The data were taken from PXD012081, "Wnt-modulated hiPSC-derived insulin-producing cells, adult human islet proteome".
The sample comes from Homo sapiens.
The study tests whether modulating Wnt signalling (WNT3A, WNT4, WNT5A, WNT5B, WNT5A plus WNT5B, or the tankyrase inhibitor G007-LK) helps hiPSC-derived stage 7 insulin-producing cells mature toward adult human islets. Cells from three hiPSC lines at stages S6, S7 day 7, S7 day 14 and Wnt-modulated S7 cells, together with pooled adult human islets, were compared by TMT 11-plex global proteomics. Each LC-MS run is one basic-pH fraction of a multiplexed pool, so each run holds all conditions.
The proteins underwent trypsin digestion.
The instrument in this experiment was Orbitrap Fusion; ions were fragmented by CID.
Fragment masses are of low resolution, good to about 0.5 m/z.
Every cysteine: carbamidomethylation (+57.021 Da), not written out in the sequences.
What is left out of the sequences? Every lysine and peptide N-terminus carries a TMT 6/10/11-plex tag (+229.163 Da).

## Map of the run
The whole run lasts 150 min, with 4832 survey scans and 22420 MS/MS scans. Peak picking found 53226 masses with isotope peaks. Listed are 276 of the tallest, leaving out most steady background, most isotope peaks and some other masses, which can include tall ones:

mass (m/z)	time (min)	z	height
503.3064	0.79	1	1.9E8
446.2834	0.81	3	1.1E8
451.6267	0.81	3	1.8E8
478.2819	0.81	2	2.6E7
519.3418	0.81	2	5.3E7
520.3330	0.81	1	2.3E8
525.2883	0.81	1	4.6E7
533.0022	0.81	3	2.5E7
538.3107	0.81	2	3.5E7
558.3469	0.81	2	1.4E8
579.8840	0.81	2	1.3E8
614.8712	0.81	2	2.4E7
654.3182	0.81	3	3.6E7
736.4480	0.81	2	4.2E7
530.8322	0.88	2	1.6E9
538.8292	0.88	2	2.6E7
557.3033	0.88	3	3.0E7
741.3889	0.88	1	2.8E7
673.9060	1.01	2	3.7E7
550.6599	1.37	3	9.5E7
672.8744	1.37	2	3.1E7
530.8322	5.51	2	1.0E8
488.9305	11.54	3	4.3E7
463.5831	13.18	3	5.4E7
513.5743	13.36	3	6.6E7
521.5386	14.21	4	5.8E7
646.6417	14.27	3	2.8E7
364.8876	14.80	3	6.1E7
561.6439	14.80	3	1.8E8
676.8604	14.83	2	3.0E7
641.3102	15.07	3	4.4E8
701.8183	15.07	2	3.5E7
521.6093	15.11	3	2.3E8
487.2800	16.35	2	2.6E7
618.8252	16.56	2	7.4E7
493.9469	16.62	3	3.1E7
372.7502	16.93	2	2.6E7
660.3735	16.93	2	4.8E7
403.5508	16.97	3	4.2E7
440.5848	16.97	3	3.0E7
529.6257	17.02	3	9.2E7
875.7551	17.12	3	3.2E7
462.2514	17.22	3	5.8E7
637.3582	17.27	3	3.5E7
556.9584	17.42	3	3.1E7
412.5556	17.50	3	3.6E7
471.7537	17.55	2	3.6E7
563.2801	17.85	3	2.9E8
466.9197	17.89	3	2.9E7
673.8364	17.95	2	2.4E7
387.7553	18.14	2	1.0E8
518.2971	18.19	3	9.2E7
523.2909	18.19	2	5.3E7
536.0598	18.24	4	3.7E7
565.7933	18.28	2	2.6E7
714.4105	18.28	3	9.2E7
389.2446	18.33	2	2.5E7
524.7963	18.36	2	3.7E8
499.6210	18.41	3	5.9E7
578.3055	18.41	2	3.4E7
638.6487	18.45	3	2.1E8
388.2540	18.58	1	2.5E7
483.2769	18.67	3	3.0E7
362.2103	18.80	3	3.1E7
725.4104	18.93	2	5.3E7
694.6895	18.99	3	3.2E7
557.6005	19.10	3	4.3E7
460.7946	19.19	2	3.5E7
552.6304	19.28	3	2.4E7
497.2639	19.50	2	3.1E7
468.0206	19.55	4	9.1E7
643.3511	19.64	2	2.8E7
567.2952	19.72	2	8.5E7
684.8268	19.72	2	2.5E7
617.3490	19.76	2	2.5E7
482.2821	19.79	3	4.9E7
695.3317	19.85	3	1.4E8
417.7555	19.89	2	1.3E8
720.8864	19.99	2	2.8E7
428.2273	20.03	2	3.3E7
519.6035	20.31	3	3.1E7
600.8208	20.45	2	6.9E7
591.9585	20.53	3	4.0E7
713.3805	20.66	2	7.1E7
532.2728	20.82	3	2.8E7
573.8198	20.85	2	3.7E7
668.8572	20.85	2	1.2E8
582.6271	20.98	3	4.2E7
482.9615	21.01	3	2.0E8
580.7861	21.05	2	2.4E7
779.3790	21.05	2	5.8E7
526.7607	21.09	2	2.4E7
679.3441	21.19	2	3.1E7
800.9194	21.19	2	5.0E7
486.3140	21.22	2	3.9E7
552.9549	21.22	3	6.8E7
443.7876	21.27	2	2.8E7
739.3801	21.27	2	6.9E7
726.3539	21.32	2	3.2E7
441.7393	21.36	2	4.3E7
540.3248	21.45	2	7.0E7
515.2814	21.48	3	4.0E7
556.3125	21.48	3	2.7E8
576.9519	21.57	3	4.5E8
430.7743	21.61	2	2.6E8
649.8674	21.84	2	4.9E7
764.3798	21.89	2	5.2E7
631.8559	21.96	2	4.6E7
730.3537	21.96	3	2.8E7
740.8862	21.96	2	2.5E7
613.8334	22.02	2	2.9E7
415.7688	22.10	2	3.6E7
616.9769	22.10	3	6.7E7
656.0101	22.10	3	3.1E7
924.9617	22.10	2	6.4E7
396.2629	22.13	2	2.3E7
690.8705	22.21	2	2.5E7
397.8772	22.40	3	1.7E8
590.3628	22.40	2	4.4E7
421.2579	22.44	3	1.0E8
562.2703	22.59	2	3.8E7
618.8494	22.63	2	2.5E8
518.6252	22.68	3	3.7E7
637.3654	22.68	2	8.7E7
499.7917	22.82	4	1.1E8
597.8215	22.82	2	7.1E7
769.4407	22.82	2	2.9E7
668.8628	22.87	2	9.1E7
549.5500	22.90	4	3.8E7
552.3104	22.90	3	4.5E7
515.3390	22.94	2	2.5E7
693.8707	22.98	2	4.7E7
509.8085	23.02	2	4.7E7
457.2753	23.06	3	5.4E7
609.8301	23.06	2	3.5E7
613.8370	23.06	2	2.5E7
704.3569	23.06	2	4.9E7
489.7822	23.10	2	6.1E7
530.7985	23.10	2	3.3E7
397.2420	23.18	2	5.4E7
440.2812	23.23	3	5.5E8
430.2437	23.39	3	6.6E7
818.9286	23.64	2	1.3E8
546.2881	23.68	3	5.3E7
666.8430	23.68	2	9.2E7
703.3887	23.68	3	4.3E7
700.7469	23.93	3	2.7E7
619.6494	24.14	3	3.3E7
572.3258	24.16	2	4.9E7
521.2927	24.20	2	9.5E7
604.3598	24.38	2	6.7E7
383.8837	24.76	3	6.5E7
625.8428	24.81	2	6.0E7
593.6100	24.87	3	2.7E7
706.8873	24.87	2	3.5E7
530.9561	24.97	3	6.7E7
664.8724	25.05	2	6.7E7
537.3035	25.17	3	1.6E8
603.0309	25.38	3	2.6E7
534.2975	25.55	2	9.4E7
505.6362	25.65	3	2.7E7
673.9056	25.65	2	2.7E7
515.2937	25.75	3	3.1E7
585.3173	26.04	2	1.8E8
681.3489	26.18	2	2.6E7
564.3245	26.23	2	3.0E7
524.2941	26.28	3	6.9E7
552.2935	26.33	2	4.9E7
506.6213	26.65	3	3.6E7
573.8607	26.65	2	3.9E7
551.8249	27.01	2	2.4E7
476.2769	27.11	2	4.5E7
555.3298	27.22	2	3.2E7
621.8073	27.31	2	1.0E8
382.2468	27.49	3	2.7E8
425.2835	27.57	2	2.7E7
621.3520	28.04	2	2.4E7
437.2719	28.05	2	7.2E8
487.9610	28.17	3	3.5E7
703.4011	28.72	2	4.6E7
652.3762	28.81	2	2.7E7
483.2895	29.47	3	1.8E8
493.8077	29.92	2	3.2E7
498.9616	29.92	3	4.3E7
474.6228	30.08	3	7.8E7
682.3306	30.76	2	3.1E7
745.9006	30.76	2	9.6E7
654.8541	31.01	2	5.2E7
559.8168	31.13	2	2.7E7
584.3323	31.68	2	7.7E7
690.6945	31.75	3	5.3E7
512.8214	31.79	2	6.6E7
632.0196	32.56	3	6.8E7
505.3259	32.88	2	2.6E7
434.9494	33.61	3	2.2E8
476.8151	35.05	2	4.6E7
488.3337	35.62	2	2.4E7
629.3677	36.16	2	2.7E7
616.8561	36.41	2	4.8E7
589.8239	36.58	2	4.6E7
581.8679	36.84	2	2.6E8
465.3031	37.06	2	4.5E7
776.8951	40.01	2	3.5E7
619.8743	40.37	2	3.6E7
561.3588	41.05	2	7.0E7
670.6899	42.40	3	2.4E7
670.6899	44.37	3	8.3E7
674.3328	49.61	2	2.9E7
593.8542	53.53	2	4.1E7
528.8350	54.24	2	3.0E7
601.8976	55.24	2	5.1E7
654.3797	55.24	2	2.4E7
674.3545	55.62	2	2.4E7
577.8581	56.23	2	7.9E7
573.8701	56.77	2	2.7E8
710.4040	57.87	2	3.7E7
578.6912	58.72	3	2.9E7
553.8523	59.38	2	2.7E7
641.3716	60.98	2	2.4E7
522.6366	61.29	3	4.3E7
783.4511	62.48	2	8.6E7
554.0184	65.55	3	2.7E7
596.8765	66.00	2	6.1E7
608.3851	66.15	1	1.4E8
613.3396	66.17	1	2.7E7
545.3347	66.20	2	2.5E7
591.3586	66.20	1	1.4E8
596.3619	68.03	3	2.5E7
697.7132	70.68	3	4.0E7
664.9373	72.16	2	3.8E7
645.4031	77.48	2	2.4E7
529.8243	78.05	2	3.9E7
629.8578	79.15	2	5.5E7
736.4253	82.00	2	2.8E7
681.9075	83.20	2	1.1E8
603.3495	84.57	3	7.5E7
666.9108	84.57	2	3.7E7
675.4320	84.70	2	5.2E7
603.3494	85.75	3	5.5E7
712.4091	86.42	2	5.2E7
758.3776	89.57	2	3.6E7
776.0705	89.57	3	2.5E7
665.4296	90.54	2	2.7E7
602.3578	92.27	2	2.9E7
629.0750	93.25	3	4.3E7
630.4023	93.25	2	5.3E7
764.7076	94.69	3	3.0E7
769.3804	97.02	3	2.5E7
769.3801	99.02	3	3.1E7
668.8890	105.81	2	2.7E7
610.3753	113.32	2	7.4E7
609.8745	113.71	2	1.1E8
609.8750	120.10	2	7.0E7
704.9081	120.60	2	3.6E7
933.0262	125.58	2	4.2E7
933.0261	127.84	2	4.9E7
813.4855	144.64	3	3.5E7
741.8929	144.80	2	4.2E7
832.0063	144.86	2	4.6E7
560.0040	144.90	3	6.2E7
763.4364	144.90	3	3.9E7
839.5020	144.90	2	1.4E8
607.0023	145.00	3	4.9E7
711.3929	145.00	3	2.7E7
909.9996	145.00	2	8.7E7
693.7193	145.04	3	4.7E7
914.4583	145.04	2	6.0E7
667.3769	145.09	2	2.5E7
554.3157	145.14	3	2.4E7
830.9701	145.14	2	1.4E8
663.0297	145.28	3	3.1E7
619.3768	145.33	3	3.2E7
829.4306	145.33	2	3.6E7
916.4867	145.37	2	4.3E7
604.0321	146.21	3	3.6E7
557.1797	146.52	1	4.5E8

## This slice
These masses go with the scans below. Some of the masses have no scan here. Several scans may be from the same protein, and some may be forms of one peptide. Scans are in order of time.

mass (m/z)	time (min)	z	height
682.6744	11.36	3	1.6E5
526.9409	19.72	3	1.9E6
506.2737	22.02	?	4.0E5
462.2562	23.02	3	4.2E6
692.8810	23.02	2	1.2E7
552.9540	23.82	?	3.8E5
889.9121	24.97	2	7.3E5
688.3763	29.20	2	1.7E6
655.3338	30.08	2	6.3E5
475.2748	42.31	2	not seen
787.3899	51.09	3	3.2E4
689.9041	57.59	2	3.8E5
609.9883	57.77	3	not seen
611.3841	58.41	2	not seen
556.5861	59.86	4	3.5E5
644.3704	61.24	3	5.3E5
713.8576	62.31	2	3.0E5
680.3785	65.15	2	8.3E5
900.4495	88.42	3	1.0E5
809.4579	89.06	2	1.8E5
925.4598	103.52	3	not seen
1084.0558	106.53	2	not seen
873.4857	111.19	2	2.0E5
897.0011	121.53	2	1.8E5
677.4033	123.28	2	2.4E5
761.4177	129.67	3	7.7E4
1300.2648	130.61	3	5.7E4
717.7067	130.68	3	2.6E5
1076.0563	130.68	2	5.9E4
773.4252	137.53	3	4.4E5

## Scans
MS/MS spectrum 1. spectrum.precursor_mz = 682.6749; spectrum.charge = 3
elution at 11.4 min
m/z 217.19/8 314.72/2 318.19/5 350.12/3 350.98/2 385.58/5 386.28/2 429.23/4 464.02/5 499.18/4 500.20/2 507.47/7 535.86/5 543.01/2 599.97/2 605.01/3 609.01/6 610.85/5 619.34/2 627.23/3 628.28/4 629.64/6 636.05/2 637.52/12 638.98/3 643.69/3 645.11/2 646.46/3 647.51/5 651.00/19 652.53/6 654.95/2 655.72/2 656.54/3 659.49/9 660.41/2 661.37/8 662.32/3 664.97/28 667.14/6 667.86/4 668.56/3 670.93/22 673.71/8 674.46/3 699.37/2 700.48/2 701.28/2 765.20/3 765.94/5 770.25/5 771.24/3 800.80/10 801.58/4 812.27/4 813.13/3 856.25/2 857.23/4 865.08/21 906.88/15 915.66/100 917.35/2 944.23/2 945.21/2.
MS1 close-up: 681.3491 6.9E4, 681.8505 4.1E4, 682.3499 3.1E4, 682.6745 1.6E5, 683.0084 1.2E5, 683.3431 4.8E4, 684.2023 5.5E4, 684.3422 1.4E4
Rank 1: AAQQAASSSGQGQQAQTPT
Assignment confidence: fairly confident, 90%
Peak assignments:
915.66: b(17)++
865.08: b(16)++
906.88: b(17)-H2O++ or b(17)-NH3++
637.52: b(12)++
800.80: b(15)++
217.19: y(2)+
318.19: y(3)+
699.37: b(5)+

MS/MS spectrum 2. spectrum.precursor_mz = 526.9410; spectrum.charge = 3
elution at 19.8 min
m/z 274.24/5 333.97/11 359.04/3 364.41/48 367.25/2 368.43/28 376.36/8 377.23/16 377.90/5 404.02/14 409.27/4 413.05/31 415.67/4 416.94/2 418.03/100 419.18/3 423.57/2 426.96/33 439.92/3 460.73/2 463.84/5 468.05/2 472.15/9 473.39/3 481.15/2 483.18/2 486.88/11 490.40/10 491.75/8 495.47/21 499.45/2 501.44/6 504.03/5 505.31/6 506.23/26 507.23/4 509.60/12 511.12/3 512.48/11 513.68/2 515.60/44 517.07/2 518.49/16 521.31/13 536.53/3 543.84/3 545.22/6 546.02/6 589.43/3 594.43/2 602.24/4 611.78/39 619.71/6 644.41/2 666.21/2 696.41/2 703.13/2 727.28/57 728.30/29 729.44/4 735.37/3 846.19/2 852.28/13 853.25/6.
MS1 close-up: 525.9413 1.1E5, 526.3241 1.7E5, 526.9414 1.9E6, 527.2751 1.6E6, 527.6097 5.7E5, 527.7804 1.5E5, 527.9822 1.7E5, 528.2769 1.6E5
Rank 1: HLGESVPDNPER
Assignment confidence: fairly confident, 90%
Peak assignments:
418.03: b(6)-H2O++
727.28: y(6)+
364.41: y(6)++
426.96: b(6)++
728.30: y(6)+ M+1
377.23: b(5)++
852.28: b(6)+
333.97: b(4)++
853.25: b(6)+ M+1
735.37: b(5)-H2O+
367.25: b(1)+
666.21: b(4)+

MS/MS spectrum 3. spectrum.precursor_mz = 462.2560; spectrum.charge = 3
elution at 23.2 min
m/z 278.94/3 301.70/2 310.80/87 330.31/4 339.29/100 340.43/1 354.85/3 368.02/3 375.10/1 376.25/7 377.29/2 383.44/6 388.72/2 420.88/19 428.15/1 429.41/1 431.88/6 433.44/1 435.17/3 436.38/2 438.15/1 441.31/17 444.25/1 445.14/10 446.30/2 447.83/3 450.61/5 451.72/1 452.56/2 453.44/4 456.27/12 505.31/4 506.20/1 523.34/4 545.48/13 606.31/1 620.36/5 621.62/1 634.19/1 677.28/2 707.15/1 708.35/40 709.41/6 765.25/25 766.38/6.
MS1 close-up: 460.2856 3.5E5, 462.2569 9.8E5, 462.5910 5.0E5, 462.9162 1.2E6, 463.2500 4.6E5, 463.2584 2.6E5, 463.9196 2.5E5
Rank 1: SEVYGPM(+15.99)K
Assignment confidence: confident, 99%
Peak assignments:
339.29: y(4)++
310.80: y(3)++
708.35: b(4)+
765.25: b(5)+
420.88: y(5)++
545.48: b(3)+
456.27: precursor-H2O+++
376.25: y(1)+
766.38: b(5)+ M+1
709.41: b(4)+ M+1
431.88: b(6)++
620.36: y(3)+
523.34: y(2)+
354.85: b(4)++
377.29: y(1)+ M+1
677.28: y(4)+

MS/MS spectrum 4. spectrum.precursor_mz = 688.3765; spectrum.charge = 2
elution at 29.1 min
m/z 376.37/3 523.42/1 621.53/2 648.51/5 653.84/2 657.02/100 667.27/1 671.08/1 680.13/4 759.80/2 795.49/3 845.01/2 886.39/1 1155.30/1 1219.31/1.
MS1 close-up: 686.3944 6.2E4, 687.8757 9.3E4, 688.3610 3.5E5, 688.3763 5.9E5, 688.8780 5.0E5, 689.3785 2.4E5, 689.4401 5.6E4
Rank 1: NM(+15.99)AQYFK
Assignment confidence: fairly confident, 90%
Peak assignments:
376.37: y(1)+
523.42: y(2)+

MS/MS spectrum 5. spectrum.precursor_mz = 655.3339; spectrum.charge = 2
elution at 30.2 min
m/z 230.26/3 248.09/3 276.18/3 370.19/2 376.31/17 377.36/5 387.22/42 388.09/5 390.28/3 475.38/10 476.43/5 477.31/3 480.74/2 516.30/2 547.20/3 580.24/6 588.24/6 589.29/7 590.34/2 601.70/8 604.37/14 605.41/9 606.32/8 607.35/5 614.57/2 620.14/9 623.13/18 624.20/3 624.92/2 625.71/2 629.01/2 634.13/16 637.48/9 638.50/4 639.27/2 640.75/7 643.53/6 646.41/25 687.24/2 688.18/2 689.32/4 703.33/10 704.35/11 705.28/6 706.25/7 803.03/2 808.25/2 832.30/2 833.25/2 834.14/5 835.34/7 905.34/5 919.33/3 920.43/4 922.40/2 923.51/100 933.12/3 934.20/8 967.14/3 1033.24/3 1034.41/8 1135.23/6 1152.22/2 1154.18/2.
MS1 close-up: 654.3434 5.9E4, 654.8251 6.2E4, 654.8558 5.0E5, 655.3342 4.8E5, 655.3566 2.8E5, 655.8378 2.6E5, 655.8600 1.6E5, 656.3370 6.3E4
Rank 1: LGFSSSDPDR
Assignment confidence: confident, 99%
Peak assignments:
923.51: b(7)+
387.22: y(3)+
646.41: precursor-H2O++
703.33: b(5)-H2O+
475.38: y(9)-H2O++
589.29: y(5)+
388.09: y(3)+ M+1
370.19: y(3)-NH3+
590.34: y(5)+ M+1

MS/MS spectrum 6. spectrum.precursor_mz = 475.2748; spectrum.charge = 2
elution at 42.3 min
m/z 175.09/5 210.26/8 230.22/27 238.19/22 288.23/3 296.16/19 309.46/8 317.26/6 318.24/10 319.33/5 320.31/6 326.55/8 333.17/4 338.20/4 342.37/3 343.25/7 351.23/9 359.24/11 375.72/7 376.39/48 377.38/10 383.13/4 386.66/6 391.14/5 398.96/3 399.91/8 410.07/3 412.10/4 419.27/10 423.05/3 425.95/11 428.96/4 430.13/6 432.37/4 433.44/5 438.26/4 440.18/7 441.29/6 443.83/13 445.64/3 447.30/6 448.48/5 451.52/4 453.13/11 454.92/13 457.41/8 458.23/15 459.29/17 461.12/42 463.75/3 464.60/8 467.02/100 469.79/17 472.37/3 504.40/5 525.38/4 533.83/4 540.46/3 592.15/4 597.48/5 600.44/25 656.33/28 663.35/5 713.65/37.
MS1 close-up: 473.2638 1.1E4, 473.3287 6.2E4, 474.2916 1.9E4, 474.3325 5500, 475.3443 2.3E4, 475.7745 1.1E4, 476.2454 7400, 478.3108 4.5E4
Rank 1: unknown

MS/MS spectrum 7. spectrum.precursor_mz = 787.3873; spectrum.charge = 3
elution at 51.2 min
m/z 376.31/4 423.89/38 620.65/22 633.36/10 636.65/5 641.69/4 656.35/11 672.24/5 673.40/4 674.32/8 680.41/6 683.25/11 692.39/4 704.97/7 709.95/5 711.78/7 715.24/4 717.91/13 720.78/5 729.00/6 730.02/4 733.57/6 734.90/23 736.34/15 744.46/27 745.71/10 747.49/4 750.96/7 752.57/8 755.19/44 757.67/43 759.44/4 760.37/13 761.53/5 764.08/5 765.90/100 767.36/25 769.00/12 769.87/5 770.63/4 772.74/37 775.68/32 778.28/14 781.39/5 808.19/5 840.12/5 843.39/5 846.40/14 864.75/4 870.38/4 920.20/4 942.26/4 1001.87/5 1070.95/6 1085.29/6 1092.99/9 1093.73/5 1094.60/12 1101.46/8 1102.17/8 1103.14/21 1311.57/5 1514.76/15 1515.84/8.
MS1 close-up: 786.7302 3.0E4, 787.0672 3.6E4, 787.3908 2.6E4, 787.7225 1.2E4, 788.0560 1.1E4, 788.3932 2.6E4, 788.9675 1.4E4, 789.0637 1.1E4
Rank 1: none found

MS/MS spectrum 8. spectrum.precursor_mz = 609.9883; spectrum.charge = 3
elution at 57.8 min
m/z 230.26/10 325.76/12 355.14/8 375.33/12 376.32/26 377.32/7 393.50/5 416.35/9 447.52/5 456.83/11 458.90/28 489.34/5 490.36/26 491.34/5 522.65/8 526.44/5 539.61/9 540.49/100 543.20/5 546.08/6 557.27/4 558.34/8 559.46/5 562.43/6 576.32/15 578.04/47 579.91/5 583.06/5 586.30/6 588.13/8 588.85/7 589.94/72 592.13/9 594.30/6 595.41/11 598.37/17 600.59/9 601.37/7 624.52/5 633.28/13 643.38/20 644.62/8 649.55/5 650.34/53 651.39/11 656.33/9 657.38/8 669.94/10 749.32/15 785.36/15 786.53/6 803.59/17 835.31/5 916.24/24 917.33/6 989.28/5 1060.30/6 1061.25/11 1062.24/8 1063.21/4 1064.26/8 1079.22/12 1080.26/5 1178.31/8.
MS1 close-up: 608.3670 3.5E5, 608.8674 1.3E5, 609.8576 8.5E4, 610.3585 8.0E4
Rank 1: QAEVQMYVCNK
Assignment confidence: confident, 99%
Peak assignments:
540.49: b(7)++
589.94: b(8)++
650.34: y(3)+
458.90: b(6)++
376.32: y(1)+
490.36: y(2)+
916.24: b(6)+
749.32: y(4)+
785.36: b(5)+
633.28: y(3)-NH3+
375.33: y(4)++
325.76: y(3)++
651.39: y(3)+ M+1
456.83: y(5)++
669.94: b(9)++
558.34: b(3)+
377.32: y(1)+ M+1
917.33: b(6)+ M+1
586.30: y(7)++
786.53: b(5)+ M+1
491.34: y(2)+ M+1

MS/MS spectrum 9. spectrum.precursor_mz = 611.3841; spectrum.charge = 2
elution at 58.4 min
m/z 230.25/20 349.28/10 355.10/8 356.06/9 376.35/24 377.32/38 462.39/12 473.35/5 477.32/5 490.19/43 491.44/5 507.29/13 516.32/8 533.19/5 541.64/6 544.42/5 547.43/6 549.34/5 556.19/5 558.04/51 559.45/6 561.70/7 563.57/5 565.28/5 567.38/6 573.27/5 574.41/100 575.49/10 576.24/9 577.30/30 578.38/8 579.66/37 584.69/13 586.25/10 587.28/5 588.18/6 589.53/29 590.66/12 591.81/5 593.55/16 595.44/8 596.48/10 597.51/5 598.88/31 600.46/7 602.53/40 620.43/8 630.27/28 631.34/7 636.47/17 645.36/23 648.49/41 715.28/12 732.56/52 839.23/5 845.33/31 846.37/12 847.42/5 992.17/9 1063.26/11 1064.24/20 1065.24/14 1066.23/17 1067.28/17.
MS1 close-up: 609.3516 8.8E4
Rank 1: FISAPTK
Assignment confidence: confident, 99%
Peak assignments:
574.41: y(3)+
732.56: y(5)+
490.19: b(2)+
648.49: b(4)+
602.53: precursor-H2O++
377.32: b(1)+
845.33: y(6)+
577.30: b(3)+
630.27: b(4)-H2O+
376.35: y(1)+
645.36: y(4)+
462.39: a(2)+
846.37: y(6)+ M+1
575.49: y(3)+ M+1
349.28: a(1)+
620.43: a(4)+
578.38: b(3)+ M+1
631.34: b(4)-H2O+ M+1
559.45: b(3)-H2O+
477.32: y(2)+
549.34: a(3)+

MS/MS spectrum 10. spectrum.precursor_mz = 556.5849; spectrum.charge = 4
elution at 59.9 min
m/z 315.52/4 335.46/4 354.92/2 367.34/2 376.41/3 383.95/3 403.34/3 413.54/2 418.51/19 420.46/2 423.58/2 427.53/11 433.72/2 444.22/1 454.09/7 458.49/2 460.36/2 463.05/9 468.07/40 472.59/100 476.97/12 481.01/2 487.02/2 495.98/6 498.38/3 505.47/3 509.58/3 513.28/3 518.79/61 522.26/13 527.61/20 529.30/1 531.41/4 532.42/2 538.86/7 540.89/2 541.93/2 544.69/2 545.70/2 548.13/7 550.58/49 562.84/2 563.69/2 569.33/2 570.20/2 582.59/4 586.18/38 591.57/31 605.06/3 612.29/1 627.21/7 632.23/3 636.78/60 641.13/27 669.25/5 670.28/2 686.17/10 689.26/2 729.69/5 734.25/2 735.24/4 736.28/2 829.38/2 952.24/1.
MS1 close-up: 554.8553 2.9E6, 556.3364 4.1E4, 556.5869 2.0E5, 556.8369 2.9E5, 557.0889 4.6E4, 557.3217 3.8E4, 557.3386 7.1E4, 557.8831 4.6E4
Rank 1: MHGGGPSVTAGVPLKK
Assignment confidence: confident, 99%
Peak assignments:
472.59: y(4)++
636.78: y(8)++
550.58: y(6)++
468.07: b(8)-H2O++
586.18: y(7)++
591.57: b(11)++
641.13: b(12)++
527.61: b(9)++
522.26: y(5)++
476.97: b(8)++
427.53: b(7)++
686.17: y(9)++
669.25: b(5)+
729.69: y(10)++
376.41: y(1)+
498.38: b(2)+
670.28: b(5)+ M+1

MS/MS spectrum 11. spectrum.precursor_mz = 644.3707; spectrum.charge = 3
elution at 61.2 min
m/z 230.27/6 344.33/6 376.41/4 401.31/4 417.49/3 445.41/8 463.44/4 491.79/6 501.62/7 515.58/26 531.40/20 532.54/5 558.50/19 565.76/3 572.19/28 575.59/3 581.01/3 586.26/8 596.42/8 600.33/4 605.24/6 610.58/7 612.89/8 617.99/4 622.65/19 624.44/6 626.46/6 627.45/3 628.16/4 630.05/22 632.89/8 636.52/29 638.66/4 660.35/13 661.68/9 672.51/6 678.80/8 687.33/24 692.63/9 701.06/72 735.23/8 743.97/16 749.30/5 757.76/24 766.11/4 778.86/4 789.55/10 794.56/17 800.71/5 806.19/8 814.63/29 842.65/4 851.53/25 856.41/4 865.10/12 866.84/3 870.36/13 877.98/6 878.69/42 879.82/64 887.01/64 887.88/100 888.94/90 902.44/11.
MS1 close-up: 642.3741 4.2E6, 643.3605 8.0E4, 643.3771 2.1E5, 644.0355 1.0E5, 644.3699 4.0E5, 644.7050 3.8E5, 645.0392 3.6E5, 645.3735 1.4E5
Rank 1: NTINKLEELNER
Assignment confidence: confident, 99%
Peak assignments:
701.06: b(8)++
636.52: b(7)++
814.63: b(10)++
572.19: b(6)++
515.58: b(5)++
687.33: y(9)++
757.76: b(9)++
531.40: y(4)+
558.50: b(3)+
794.56: y(11)++
743.97: y(10)++
870.36: b(11)-H2O++
660.35: y(5)+
902.44: y(7)+
789.55: y(6)+
735.23: y(10)-H2O++
445.41: b(2)+
672.51: b(4)+
344.33: b(1)+
532.54: y(4)+ M+1
401.31: y(3)-NH3+

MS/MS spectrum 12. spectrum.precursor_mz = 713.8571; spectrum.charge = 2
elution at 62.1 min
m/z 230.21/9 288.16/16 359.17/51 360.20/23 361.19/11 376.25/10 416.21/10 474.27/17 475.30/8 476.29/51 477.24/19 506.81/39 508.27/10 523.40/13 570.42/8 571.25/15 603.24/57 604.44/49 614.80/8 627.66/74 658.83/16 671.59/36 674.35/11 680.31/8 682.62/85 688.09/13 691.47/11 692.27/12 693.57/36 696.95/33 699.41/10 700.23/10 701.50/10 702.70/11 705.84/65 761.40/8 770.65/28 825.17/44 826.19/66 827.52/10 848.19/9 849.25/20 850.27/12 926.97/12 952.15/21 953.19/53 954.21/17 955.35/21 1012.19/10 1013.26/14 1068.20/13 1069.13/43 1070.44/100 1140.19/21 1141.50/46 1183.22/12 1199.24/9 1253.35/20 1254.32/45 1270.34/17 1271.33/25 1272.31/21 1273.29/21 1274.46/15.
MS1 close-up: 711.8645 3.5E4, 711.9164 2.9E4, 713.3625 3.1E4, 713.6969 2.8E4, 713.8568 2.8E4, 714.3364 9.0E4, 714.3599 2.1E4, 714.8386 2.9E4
Rank 1: MLADM(+15.99)M(+15.99)GQLR
Assignment confidence: fairly confident, 85%
Other contenders: something else - doubtful, 15%
Peak assignments:
705.84: precursor-NH3++
953.19: y(8)+
954.21: y(8)+ M+1
474.27: b(2)+
288.16: y(2)+
416.21: y(3)+
570.42: b(8)++

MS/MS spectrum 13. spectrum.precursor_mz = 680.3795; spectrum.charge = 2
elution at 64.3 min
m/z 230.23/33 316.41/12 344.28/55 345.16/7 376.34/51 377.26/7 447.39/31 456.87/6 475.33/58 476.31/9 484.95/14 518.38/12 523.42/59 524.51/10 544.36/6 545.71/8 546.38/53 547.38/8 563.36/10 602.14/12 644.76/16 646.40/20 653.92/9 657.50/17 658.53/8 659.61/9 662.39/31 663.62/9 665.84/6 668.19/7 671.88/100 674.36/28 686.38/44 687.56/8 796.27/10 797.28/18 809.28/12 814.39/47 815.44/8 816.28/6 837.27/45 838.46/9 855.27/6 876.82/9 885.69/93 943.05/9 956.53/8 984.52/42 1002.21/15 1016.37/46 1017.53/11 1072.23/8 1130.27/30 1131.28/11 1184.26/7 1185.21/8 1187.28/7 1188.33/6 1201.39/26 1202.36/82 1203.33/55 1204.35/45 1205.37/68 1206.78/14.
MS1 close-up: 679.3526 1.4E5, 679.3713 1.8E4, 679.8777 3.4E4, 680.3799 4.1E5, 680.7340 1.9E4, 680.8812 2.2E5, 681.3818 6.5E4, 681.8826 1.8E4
Rank 1: NMAQYFK
Assignment confidence: confident, 99%
Peak assignments:
885.69: y(5)+
523.42: y(2)+
475.33: b(2)+
344.28: b(1)+
546.38: b(3)+
376.34: y(1)+
814.39: y(4)+
686.38: y(3)+
984.52: b(6)+
447.39: a(2)+
674.36: b(4)+
646.40: a(4)+
316.41: a(1)+
518.38: a(3)+
524.51: y(2)+ M+1
476.31: b(2)+ M+1
547.38: b(3)+ M+1
687.56: y(3)+ M+1
815.44: y(4)+ M+1
956.53: a(6)+
377.26: y(1)+ M+1

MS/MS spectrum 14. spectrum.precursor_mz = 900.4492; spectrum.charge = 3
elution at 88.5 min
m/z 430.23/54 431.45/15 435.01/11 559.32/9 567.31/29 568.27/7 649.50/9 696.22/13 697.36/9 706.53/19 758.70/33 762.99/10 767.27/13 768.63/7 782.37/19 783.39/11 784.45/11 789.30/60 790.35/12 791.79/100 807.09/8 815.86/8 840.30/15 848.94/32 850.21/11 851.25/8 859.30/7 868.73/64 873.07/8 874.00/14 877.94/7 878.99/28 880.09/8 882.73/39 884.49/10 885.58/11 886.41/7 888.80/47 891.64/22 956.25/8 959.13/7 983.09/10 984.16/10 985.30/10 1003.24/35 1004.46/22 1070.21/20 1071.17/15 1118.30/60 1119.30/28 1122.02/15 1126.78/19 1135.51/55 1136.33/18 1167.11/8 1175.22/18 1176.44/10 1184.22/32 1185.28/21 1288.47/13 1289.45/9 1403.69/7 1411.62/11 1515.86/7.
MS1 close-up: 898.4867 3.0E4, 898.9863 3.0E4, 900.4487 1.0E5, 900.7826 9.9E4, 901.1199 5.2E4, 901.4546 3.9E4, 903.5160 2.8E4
Rank 1: SLETEITN(+0.98)GINLNSDTAEHPGTR
Assignment confidence: confident, 98%
Peak assignments:
791.79: y(15)++
1118.30: b(8)+
789.30: b(5)+
1135.51: y(21)++ or b(19)++
430.23: y(4)+ or b(2)+
1003.24: b(7)+
758.70: b(12)++
1184.22: y(11)+ or b(20)++
848.94: y(16)++
567.31: y(5)+
1119.30: b(8)+ M+1
1070.21: y(10)+
782.37: y(15)-H2O++
706.53: y(13)++
696.22: y(6)+
1288.47: b(10)+
767.27: y(7)+
790.35: b(5)+ M+1
1411.62: y(13)+
762.99: y(14)++
985.30: b(7)-H2O+
983.09: y(9)+
1289.45: b(10)+ M+1
559.32: b(3)+
649.50: y(12)++
956.25: y(18)++
1515.86: b(12)+
568.27: y(5)+ M+1
859.30: b(14)++

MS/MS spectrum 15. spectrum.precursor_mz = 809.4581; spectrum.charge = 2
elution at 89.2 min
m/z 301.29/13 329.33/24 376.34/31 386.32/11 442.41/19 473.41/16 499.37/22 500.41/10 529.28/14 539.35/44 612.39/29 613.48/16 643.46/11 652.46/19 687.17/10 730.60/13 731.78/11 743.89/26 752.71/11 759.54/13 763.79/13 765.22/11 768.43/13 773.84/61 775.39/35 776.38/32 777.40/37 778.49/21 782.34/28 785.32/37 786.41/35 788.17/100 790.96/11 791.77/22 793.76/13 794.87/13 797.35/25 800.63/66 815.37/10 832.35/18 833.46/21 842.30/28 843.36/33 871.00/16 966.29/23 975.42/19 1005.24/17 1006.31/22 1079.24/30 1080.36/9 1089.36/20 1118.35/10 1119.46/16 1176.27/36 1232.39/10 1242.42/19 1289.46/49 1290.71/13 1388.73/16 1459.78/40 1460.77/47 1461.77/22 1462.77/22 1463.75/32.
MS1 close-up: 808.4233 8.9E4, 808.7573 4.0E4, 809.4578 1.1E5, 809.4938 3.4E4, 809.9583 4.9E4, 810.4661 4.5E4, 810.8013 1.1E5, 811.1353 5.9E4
Rank 1: VLSNCYIYK
Assignment confidence: confident, 99%
Peak assignments:
800.63: precursor-H2O++
1289.46: y(8)+
539.35: y(2)+
785.32: b(5)-H2O+
1176.27: y(7)+
376.34: y(1)+
1079.24: b(7)+
966.29: b(6)+
1089.36: y(6)+
1242.42: b(8)+
975.42: y(5)+
652.46: y(3)+
529.28: b(3)+
815.37: y(4)+
1080.36: b(7)+ M+1

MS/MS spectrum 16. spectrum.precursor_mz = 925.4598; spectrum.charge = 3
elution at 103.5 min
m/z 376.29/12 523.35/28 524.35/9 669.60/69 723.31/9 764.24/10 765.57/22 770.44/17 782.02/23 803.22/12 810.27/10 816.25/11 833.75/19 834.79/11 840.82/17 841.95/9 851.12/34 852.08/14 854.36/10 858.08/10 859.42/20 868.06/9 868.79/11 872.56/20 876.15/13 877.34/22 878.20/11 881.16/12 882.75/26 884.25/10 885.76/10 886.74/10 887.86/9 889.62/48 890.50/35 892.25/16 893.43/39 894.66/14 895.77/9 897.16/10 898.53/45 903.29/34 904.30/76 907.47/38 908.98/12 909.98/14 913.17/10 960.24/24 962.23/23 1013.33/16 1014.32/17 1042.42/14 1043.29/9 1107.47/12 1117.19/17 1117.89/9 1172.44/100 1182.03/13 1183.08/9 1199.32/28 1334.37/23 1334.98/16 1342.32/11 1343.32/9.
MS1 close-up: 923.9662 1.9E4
Rank 1: SCSEASPSM(+15.99)CPVQSVPTTVFK with an M+1 precursor
Assignment confidence: leaning, 75%
Other contenders: SCSEASP(+15.99)SMCPVQSVPTTVFK with an M+1 precursor - doubtful, 15%
These differ only in where the modification sits.
Peak assignments, taking the likeliest candidate:
904.30: y(6)-NH3+ or y(14)-H2O++
851.12: b(6)+
523.35: y(2)+
1199.32: b(20)++
962.23: y(15)++
877.34: b(14)++
833.75: b(13)++
852.08: b(6)+ M+1
1107.47: y(8)+
1342.32: b(10)+
764.24: b(5)+
913.17: y(14)++
723.31: y(4)+
1343.32: b(10)+ M+1
524.35: y(2)+ M+1

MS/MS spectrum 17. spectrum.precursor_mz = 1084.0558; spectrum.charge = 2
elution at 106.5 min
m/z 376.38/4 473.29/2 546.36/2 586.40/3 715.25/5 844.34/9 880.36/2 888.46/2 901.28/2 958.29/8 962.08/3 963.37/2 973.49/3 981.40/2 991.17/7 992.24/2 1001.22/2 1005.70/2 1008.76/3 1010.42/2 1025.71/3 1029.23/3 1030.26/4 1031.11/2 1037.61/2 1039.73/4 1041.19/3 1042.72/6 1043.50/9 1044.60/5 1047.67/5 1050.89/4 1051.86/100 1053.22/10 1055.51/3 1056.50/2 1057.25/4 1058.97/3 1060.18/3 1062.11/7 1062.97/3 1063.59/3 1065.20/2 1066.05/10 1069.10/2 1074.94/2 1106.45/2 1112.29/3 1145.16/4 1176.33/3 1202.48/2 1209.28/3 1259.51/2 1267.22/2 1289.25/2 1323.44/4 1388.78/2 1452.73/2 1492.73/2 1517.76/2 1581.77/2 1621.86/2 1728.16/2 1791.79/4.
Rank 1: ENIEEFAM(+15.99)GPEEAVK
Assignment confidence: confident, 99%
Peak assignments:
844.34: b(5)+
958.29: y(7)+
991.17: b(6)+
715.25: b(4)+
1323.44: y(10)+
1209.28: b(8)+
1176.33: y(9)+
1074.94: precursor-H2O++
963.37: a(6)+
901.28: y(6)+
546.36: y(3)+
992.24: b(6)+ M+1

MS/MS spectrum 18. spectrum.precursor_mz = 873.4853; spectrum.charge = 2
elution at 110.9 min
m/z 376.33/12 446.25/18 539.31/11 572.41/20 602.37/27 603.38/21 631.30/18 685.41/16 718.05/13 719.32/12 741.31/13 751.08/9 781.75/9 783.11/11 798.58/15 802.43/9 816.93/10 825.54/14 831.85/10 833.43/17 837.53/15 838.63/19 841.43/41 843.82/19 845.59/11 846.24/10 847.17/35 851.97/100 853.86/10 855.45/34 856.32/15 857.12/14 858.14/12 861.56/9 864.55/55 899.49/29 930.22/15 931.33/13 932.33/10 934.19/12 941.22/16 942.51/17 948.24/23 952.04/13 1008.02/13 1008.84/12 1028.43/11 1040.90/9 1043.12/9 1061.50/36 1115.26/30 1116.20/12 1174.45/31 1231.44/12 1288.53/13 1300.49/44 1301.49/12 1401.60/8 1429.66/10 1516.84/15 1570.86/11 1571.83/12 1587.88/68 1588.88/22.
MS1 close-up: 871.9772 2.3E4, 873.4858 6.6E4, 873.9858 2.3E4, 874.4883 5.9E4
Rank 1: SEGQSETILGGLGLR
Assignment confidence: confident, 99%
Peak assignments:
864.55: precursor-H2O++
1300.49: y(13)+
1061.50: b(8)+
847.17: b(6)+
1174.45: b(9)+
899.49: y(9)+
948.24: b(7)+
572.41: y(6)+
631.30: b(4)+
446.25: b(2)+
685.41: y(7)+
798.58: y(8)+
1288.53: b(11)+
1231.44: b(10)+
1301.49: y(13)+ M+1
1571.83: b(14)+
1028.43: y(10)+
1429.66: y(14)+
1401.60: b(12)+

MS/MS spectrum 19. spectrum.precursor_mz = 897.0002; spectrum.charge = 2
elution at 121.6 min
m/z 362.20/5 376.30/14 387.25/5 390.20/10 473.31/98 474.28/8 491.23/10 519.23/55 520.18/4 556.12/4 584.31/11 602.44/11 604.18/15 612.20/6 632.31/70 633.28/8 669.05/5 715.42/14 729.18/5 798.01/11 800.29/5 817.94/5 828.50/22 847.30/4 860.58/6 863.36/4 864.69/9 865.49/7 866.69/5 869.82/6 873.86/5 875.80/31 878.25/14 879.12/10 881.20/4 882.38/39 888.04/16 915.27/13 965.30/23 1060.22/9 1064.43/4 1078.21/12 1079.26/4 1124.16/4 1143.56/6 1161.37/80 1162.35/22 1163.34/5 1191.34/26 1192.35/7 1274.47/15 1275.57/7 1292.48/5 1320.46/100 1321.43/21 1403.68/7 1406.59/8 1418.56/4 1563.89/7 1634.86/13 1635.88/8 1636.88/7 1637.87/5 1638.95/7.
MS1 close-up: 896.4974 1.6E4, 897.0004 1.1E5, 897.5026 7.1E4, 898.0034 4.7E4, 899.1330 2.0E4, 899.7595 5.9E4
Rank 1: CELPVSYLEPK
Assignment confidence: confident, 99%
Peak assignments:
1320.46: b(9)+
473.31: y(2)+
1161.37: y(8)+
632.31: b(3)+
519.23: b(2)+
1191.34: b(8)+
965.30: y(6)+
828.50: b(5)+
1162.35: y(8)+ M+1
1321.43: b(9)+ M+1
888.04: precursor-H2O++
1274.47: y(9)+
604.18: a(3)+
715.42: y(4)+
878.25: y(5)+
376.30: y(1)+
915.27: b(6)+
1078.21: b(7)+
602.44: y(3)+
584.31: y(3)-H2O+
390.20: b(1)+
491.23: a(2)+
879.12: y(5)+ M+1
1060.22: b(7)-H2O+
633.28: b(3)+ M+1
474.28: y(2)+ M+1
1403.68: y(10)+
1275.57: y(9)+ M+1
1192.35: b(8)+ M+1
860.58: y(5)-H2O+
1143.56: y(8)-H2O+
362.20: a(1)+
800.29: a(5)+
1292.48: a(9)+
729.18: b(4)+
1079.26: b(7)+ M+1
1064.43: y(7)+
520.18: b(2)+ M+1

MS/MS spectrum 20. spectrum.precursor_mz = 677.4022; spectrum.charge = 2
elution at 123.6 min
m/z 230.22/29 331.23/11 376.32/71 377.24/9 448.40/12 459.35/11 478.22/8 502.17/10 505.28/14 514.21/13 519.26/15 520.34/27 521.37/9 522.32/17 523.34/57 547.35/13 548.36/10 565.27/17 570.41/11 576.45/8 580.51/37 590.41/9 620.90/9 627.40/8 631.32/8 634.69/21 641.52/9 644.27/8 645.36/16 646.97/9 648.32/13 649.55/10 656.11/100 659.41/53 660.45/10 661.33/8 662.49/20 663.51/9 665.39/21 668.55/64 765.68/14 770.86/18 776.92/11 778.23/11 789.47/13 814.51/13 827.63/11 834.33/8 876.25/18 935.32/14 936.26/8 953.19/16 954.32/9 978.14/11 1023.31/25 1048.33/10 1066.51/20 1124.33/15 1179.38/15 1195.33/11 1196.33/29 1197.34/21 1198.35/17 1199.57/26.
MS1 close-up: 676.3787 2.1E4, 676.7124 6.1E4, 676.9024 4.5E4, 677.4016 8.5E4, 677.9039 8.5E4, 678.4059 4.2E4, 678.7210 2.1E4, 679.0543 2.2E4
Rank 1: TFSLSSTLLR
Assignment confidence: confident, 99%
Peak assignments:
668.55: precursor-H2O++
1023.31: y(9)+
1066.51: b(8)+
876.25: y(8)+
565.27: b(3)+
953.19: b(7)+
1179.38: b(9)+
935.32: b(7)-H2O+
1048.33: b(8)-H2O+
502.17: y(4)+
954.32: b(7)+ M+1
478.22: b(2)+
834.33: b(6)-H2O+
936.26: b(7)-H2O+ M+1

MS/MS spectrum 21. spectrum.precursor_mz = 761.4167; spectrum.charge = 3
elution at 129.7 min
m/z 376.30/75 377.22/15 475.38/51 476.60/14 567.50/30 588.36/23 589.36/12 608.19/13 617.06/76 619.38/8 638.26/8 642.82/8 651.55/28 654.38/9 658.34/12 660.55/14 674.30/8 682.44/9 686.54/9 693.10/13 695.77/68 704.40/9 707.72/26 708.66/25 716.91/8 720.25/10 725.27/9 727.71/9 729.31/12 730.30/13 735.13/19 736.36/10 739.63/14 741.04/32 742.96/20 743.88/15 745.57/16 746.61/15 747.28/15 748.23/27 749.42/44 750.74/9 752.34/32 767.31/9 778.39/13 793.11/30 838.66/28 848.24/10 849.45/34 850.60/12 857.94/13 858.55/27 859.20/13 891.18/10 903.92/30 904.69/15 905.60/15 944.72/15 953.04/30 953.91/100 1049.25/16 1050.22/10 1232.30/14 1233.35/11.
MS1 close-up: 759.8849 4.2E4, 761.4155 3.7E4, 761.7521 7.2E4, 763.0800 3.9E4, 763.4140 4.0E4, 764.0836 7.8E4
Rank 1: unidentified

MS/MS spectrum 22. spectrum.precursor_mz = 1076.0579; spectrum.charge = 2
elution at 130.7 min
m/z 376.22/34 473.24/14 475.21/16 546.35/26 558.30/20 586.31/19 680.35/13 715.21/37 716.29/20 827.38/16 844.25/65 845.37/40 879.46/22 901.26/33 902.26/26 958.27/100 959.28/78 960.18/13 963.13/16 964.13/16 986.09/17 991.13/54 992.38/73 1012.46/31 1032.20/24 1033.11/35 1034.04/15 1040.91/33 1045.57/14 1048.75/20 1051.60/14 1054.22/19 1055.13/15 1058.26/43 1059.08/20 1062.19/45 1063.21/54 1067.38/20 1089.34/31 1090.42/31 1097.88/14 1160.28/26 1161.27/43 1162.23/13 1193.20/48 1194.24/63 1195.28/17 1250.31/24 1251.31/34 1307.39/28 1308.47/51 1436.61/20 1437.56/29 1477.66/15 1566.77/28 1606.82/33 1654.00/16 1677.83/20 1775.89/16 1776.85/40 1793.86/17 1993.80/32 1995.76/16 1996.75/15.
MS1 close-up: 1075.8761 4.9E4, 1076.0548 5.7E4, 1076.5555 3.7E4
Compared with scan 17, this peptide measures about 16.00 Da lighter. The peaks in common include that scan's b(4)+, b(5)+, b(6)+, y(3)+, y(6)+ and y(7)+. Shifted by that mass: that scan's b(8)+ to 1193.20, y(9)+ to 1160.28, y(10)+ to 1307.39.
Rank 1: ENIEEFAMGPEEAVK
Assignment confidence: confident, 99%
Peak assignments:
958.27: y(7)+
959.28: y(7)+ M+1
844.25: b(5)+
991.13: b(6)+
1193.20: b(8)+
1062.19: b(7)+
845.37: b(5)+ M+1
715.21: b(4)+
376.22: y(1)+
901.26: y(6)+
1089.34: y(8)+
1307.39: y(10)+
546.35: y(3)+
1160.28: y(9)+
1250.31: b(9)+
716.29: b(4)+ M+1
558.30: a(3)+
1436.61: y(11)+
586.31: b(3)+
963.13: a(6)+
475.21: y(2)+
473.24: b(2)+

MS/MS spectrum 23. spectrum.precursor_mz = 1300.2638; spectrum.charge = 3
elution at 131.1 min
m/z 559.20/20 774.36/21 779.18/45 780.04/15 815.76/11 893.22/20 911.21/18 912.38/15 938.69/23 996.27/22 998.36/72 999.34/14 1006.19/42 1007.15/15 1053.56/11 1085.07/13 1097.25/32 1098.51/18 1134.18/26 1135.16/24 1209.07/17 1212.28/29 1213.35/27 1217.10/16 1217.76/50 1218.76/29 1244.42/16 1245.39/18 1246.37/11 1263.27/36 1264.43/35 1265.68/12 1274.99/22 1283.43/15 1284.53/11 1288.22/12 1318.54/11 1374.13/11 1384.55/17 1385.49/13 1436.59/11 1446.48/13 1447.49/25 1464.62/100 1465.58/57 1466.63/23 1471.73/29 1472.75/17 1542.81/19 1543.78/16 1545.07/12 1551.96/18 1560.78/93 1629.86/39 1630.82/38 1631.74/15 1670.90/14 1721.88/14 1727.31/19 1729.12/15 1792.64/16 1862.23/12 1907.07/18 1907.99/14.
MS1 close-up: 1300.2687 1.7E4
Rank 1: SMSEDGGLQESNPCADDFVSASTADVSHTNLGTIR with an M+1 precursor
Assignment confidence: leaning, 75%
Other contenders: SMSEDGGLQESNPCADDFVSASTADVSHTN(+0.98)LGTIR - doubtful, 15%; SMSEDGGLQESN(+0.98)PCADDFVSASTADVSHTNLGTIR - doubtful, 5%
The 1 Da shift has two readings: isotope or deamidation.
Peak assignments, taking the likeliest candidate:
1464.62: b(12)+
998.36: y(9)+
1465.58: b(12)+ M+1
1217.76: y(23)++
779.18: b(5)+
1006.19: b(8)+
1629.86: y(16)+
1630.82: y(16)+ M+1
1263.27: b(10)+
1264.43: b(10)+ M+1
1097.25: y(10)+
1212.28: y(11)+
1471.73: y(14)+
1213.35: y(11)+ M+1
1134.18: b(9)+
1447.49: b(12)-NH3+
938.69: y(18)++
1274.99: y(24)++
774.36: y(7)+
559.20: y(5)+
893.22: b(7)+
1542.81: y(15)+
1245.39: b(10)-H2O+
911.21: y(8)+
1384.55: y(13)+
1472.75: y(14)+ M+1
1792.64: b(15)+
1543.78: y(15)+ M+1
1007.15: b(8)+ M+1
780.04: b(5)+ M+1
1283.43: y(12)+
999.34: y(9)+ M+1
1385.49: y(13)+ M+1
1446.48: y(27)++ or b(12)-H2O+
1862.23: b(34)++
1318.54: y(25)++
1246.37: b(10)-H2O+ M+1
1053.56: y(20)++
1284.53: y(12)+ M+1

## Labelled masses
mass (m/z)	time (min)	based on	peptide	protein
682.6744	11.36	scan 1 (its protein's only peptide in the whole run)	AAQQAASSSGQGQQAQTPT	CSNK1A1 (rests on one peptide)
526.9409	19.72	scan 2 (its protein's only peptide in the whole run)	HLGESVPDNPER	BTN2A1 (rests on one peptide)
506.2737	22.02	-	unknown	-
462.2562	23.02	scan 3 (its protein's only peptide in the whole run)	SEVYGPM(+15.99)K	ANPEP (rests on one peptide)
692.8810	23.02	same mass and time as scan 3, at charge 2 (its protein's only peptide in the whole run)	SEVYGPM(+15.99)K	ANPEP (rests on one peptide)
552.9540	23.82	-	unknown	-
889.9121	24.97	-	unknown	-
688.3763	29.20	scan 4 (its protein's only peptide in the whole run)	NM(+15.99)AQYFK	PLCG1 (rests on one peptide)
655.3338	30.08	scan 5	LGFSSSDPDR	DCAF1
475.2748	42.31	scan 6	unknown	-
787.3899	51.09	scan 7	unknown	-
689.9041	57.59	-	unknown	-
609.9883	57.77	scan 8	QAEVQMYVCNK	COLGALT1
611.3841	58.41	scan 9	FISAPTK	COLGALT1
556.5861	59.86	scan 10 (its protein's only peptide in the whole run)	MHGGGPSVTAGVPLKK	MTHFD1L (rests on one peptide)
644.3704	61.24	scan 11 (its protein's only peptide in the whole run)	NTINKLEELNER	TJAP1 (rests on one peptide)
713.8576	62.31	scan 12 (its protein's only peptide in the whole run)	MLADM(+15.99)M(+15.99)GQLR	TTC36 (rests on one peptide)
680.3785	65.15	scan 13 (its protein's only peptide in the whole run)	NMAQYFK	PLCG1 (rests on one peptide)
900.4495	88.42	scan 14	SLETEITN(+0.98)GINLNSDTAEHPGTR	TOPBP1
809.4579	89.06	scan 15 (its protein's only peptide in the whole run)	VLSNCYIYK	MACC1 (rests on one peptide)
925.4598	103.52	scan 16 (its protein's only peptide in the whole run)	SCSEASPSM(+15.99)CPVQSVPTTVFK with an M+1 precursor (site uncertain)	KDM3A (rests on one peptide)
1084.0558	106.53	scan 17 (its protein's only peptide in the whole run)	ENIEEFAM(+15.99)GPEEAVK	ARMC6 (rests on one peptide)
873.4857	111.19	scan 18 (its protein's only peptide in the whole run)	SEGQSETILGGLGLR	AKR7A3 (rests on one peptide)
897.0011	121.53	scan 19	CELPVSYLEPK	SFXN2
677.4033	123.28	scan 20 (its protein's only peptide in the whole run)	TFSLSSTLLR	ZNF48 (rests on one peptide)
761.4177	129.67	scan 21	unknown	-
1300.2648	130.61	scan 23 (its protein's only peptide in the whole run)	SMSEDGGLQESNPCADDFVSASTADVSHTNLGTIR with an M+1 precursor (uncertain)	AVL9 (rests on one peptide)
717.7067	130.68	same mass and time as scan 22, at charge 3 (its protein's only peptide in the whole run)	ENIEEFAMGPEEAVK	ARMC6 (rests on one peptide)
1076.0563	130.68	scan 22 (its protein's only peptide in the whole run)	ENIEEFAMGPEEAVK	ARMC6 (rests on one peptide)
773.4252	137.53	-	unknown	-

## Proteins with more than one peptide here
- Scans 8 and 9: 2 peptides of Procollagen galactosyltransferase 1 (COLGALT1, Q8NBJ5). These scans cover residues 275-285 and 327-333 of its 622 residues.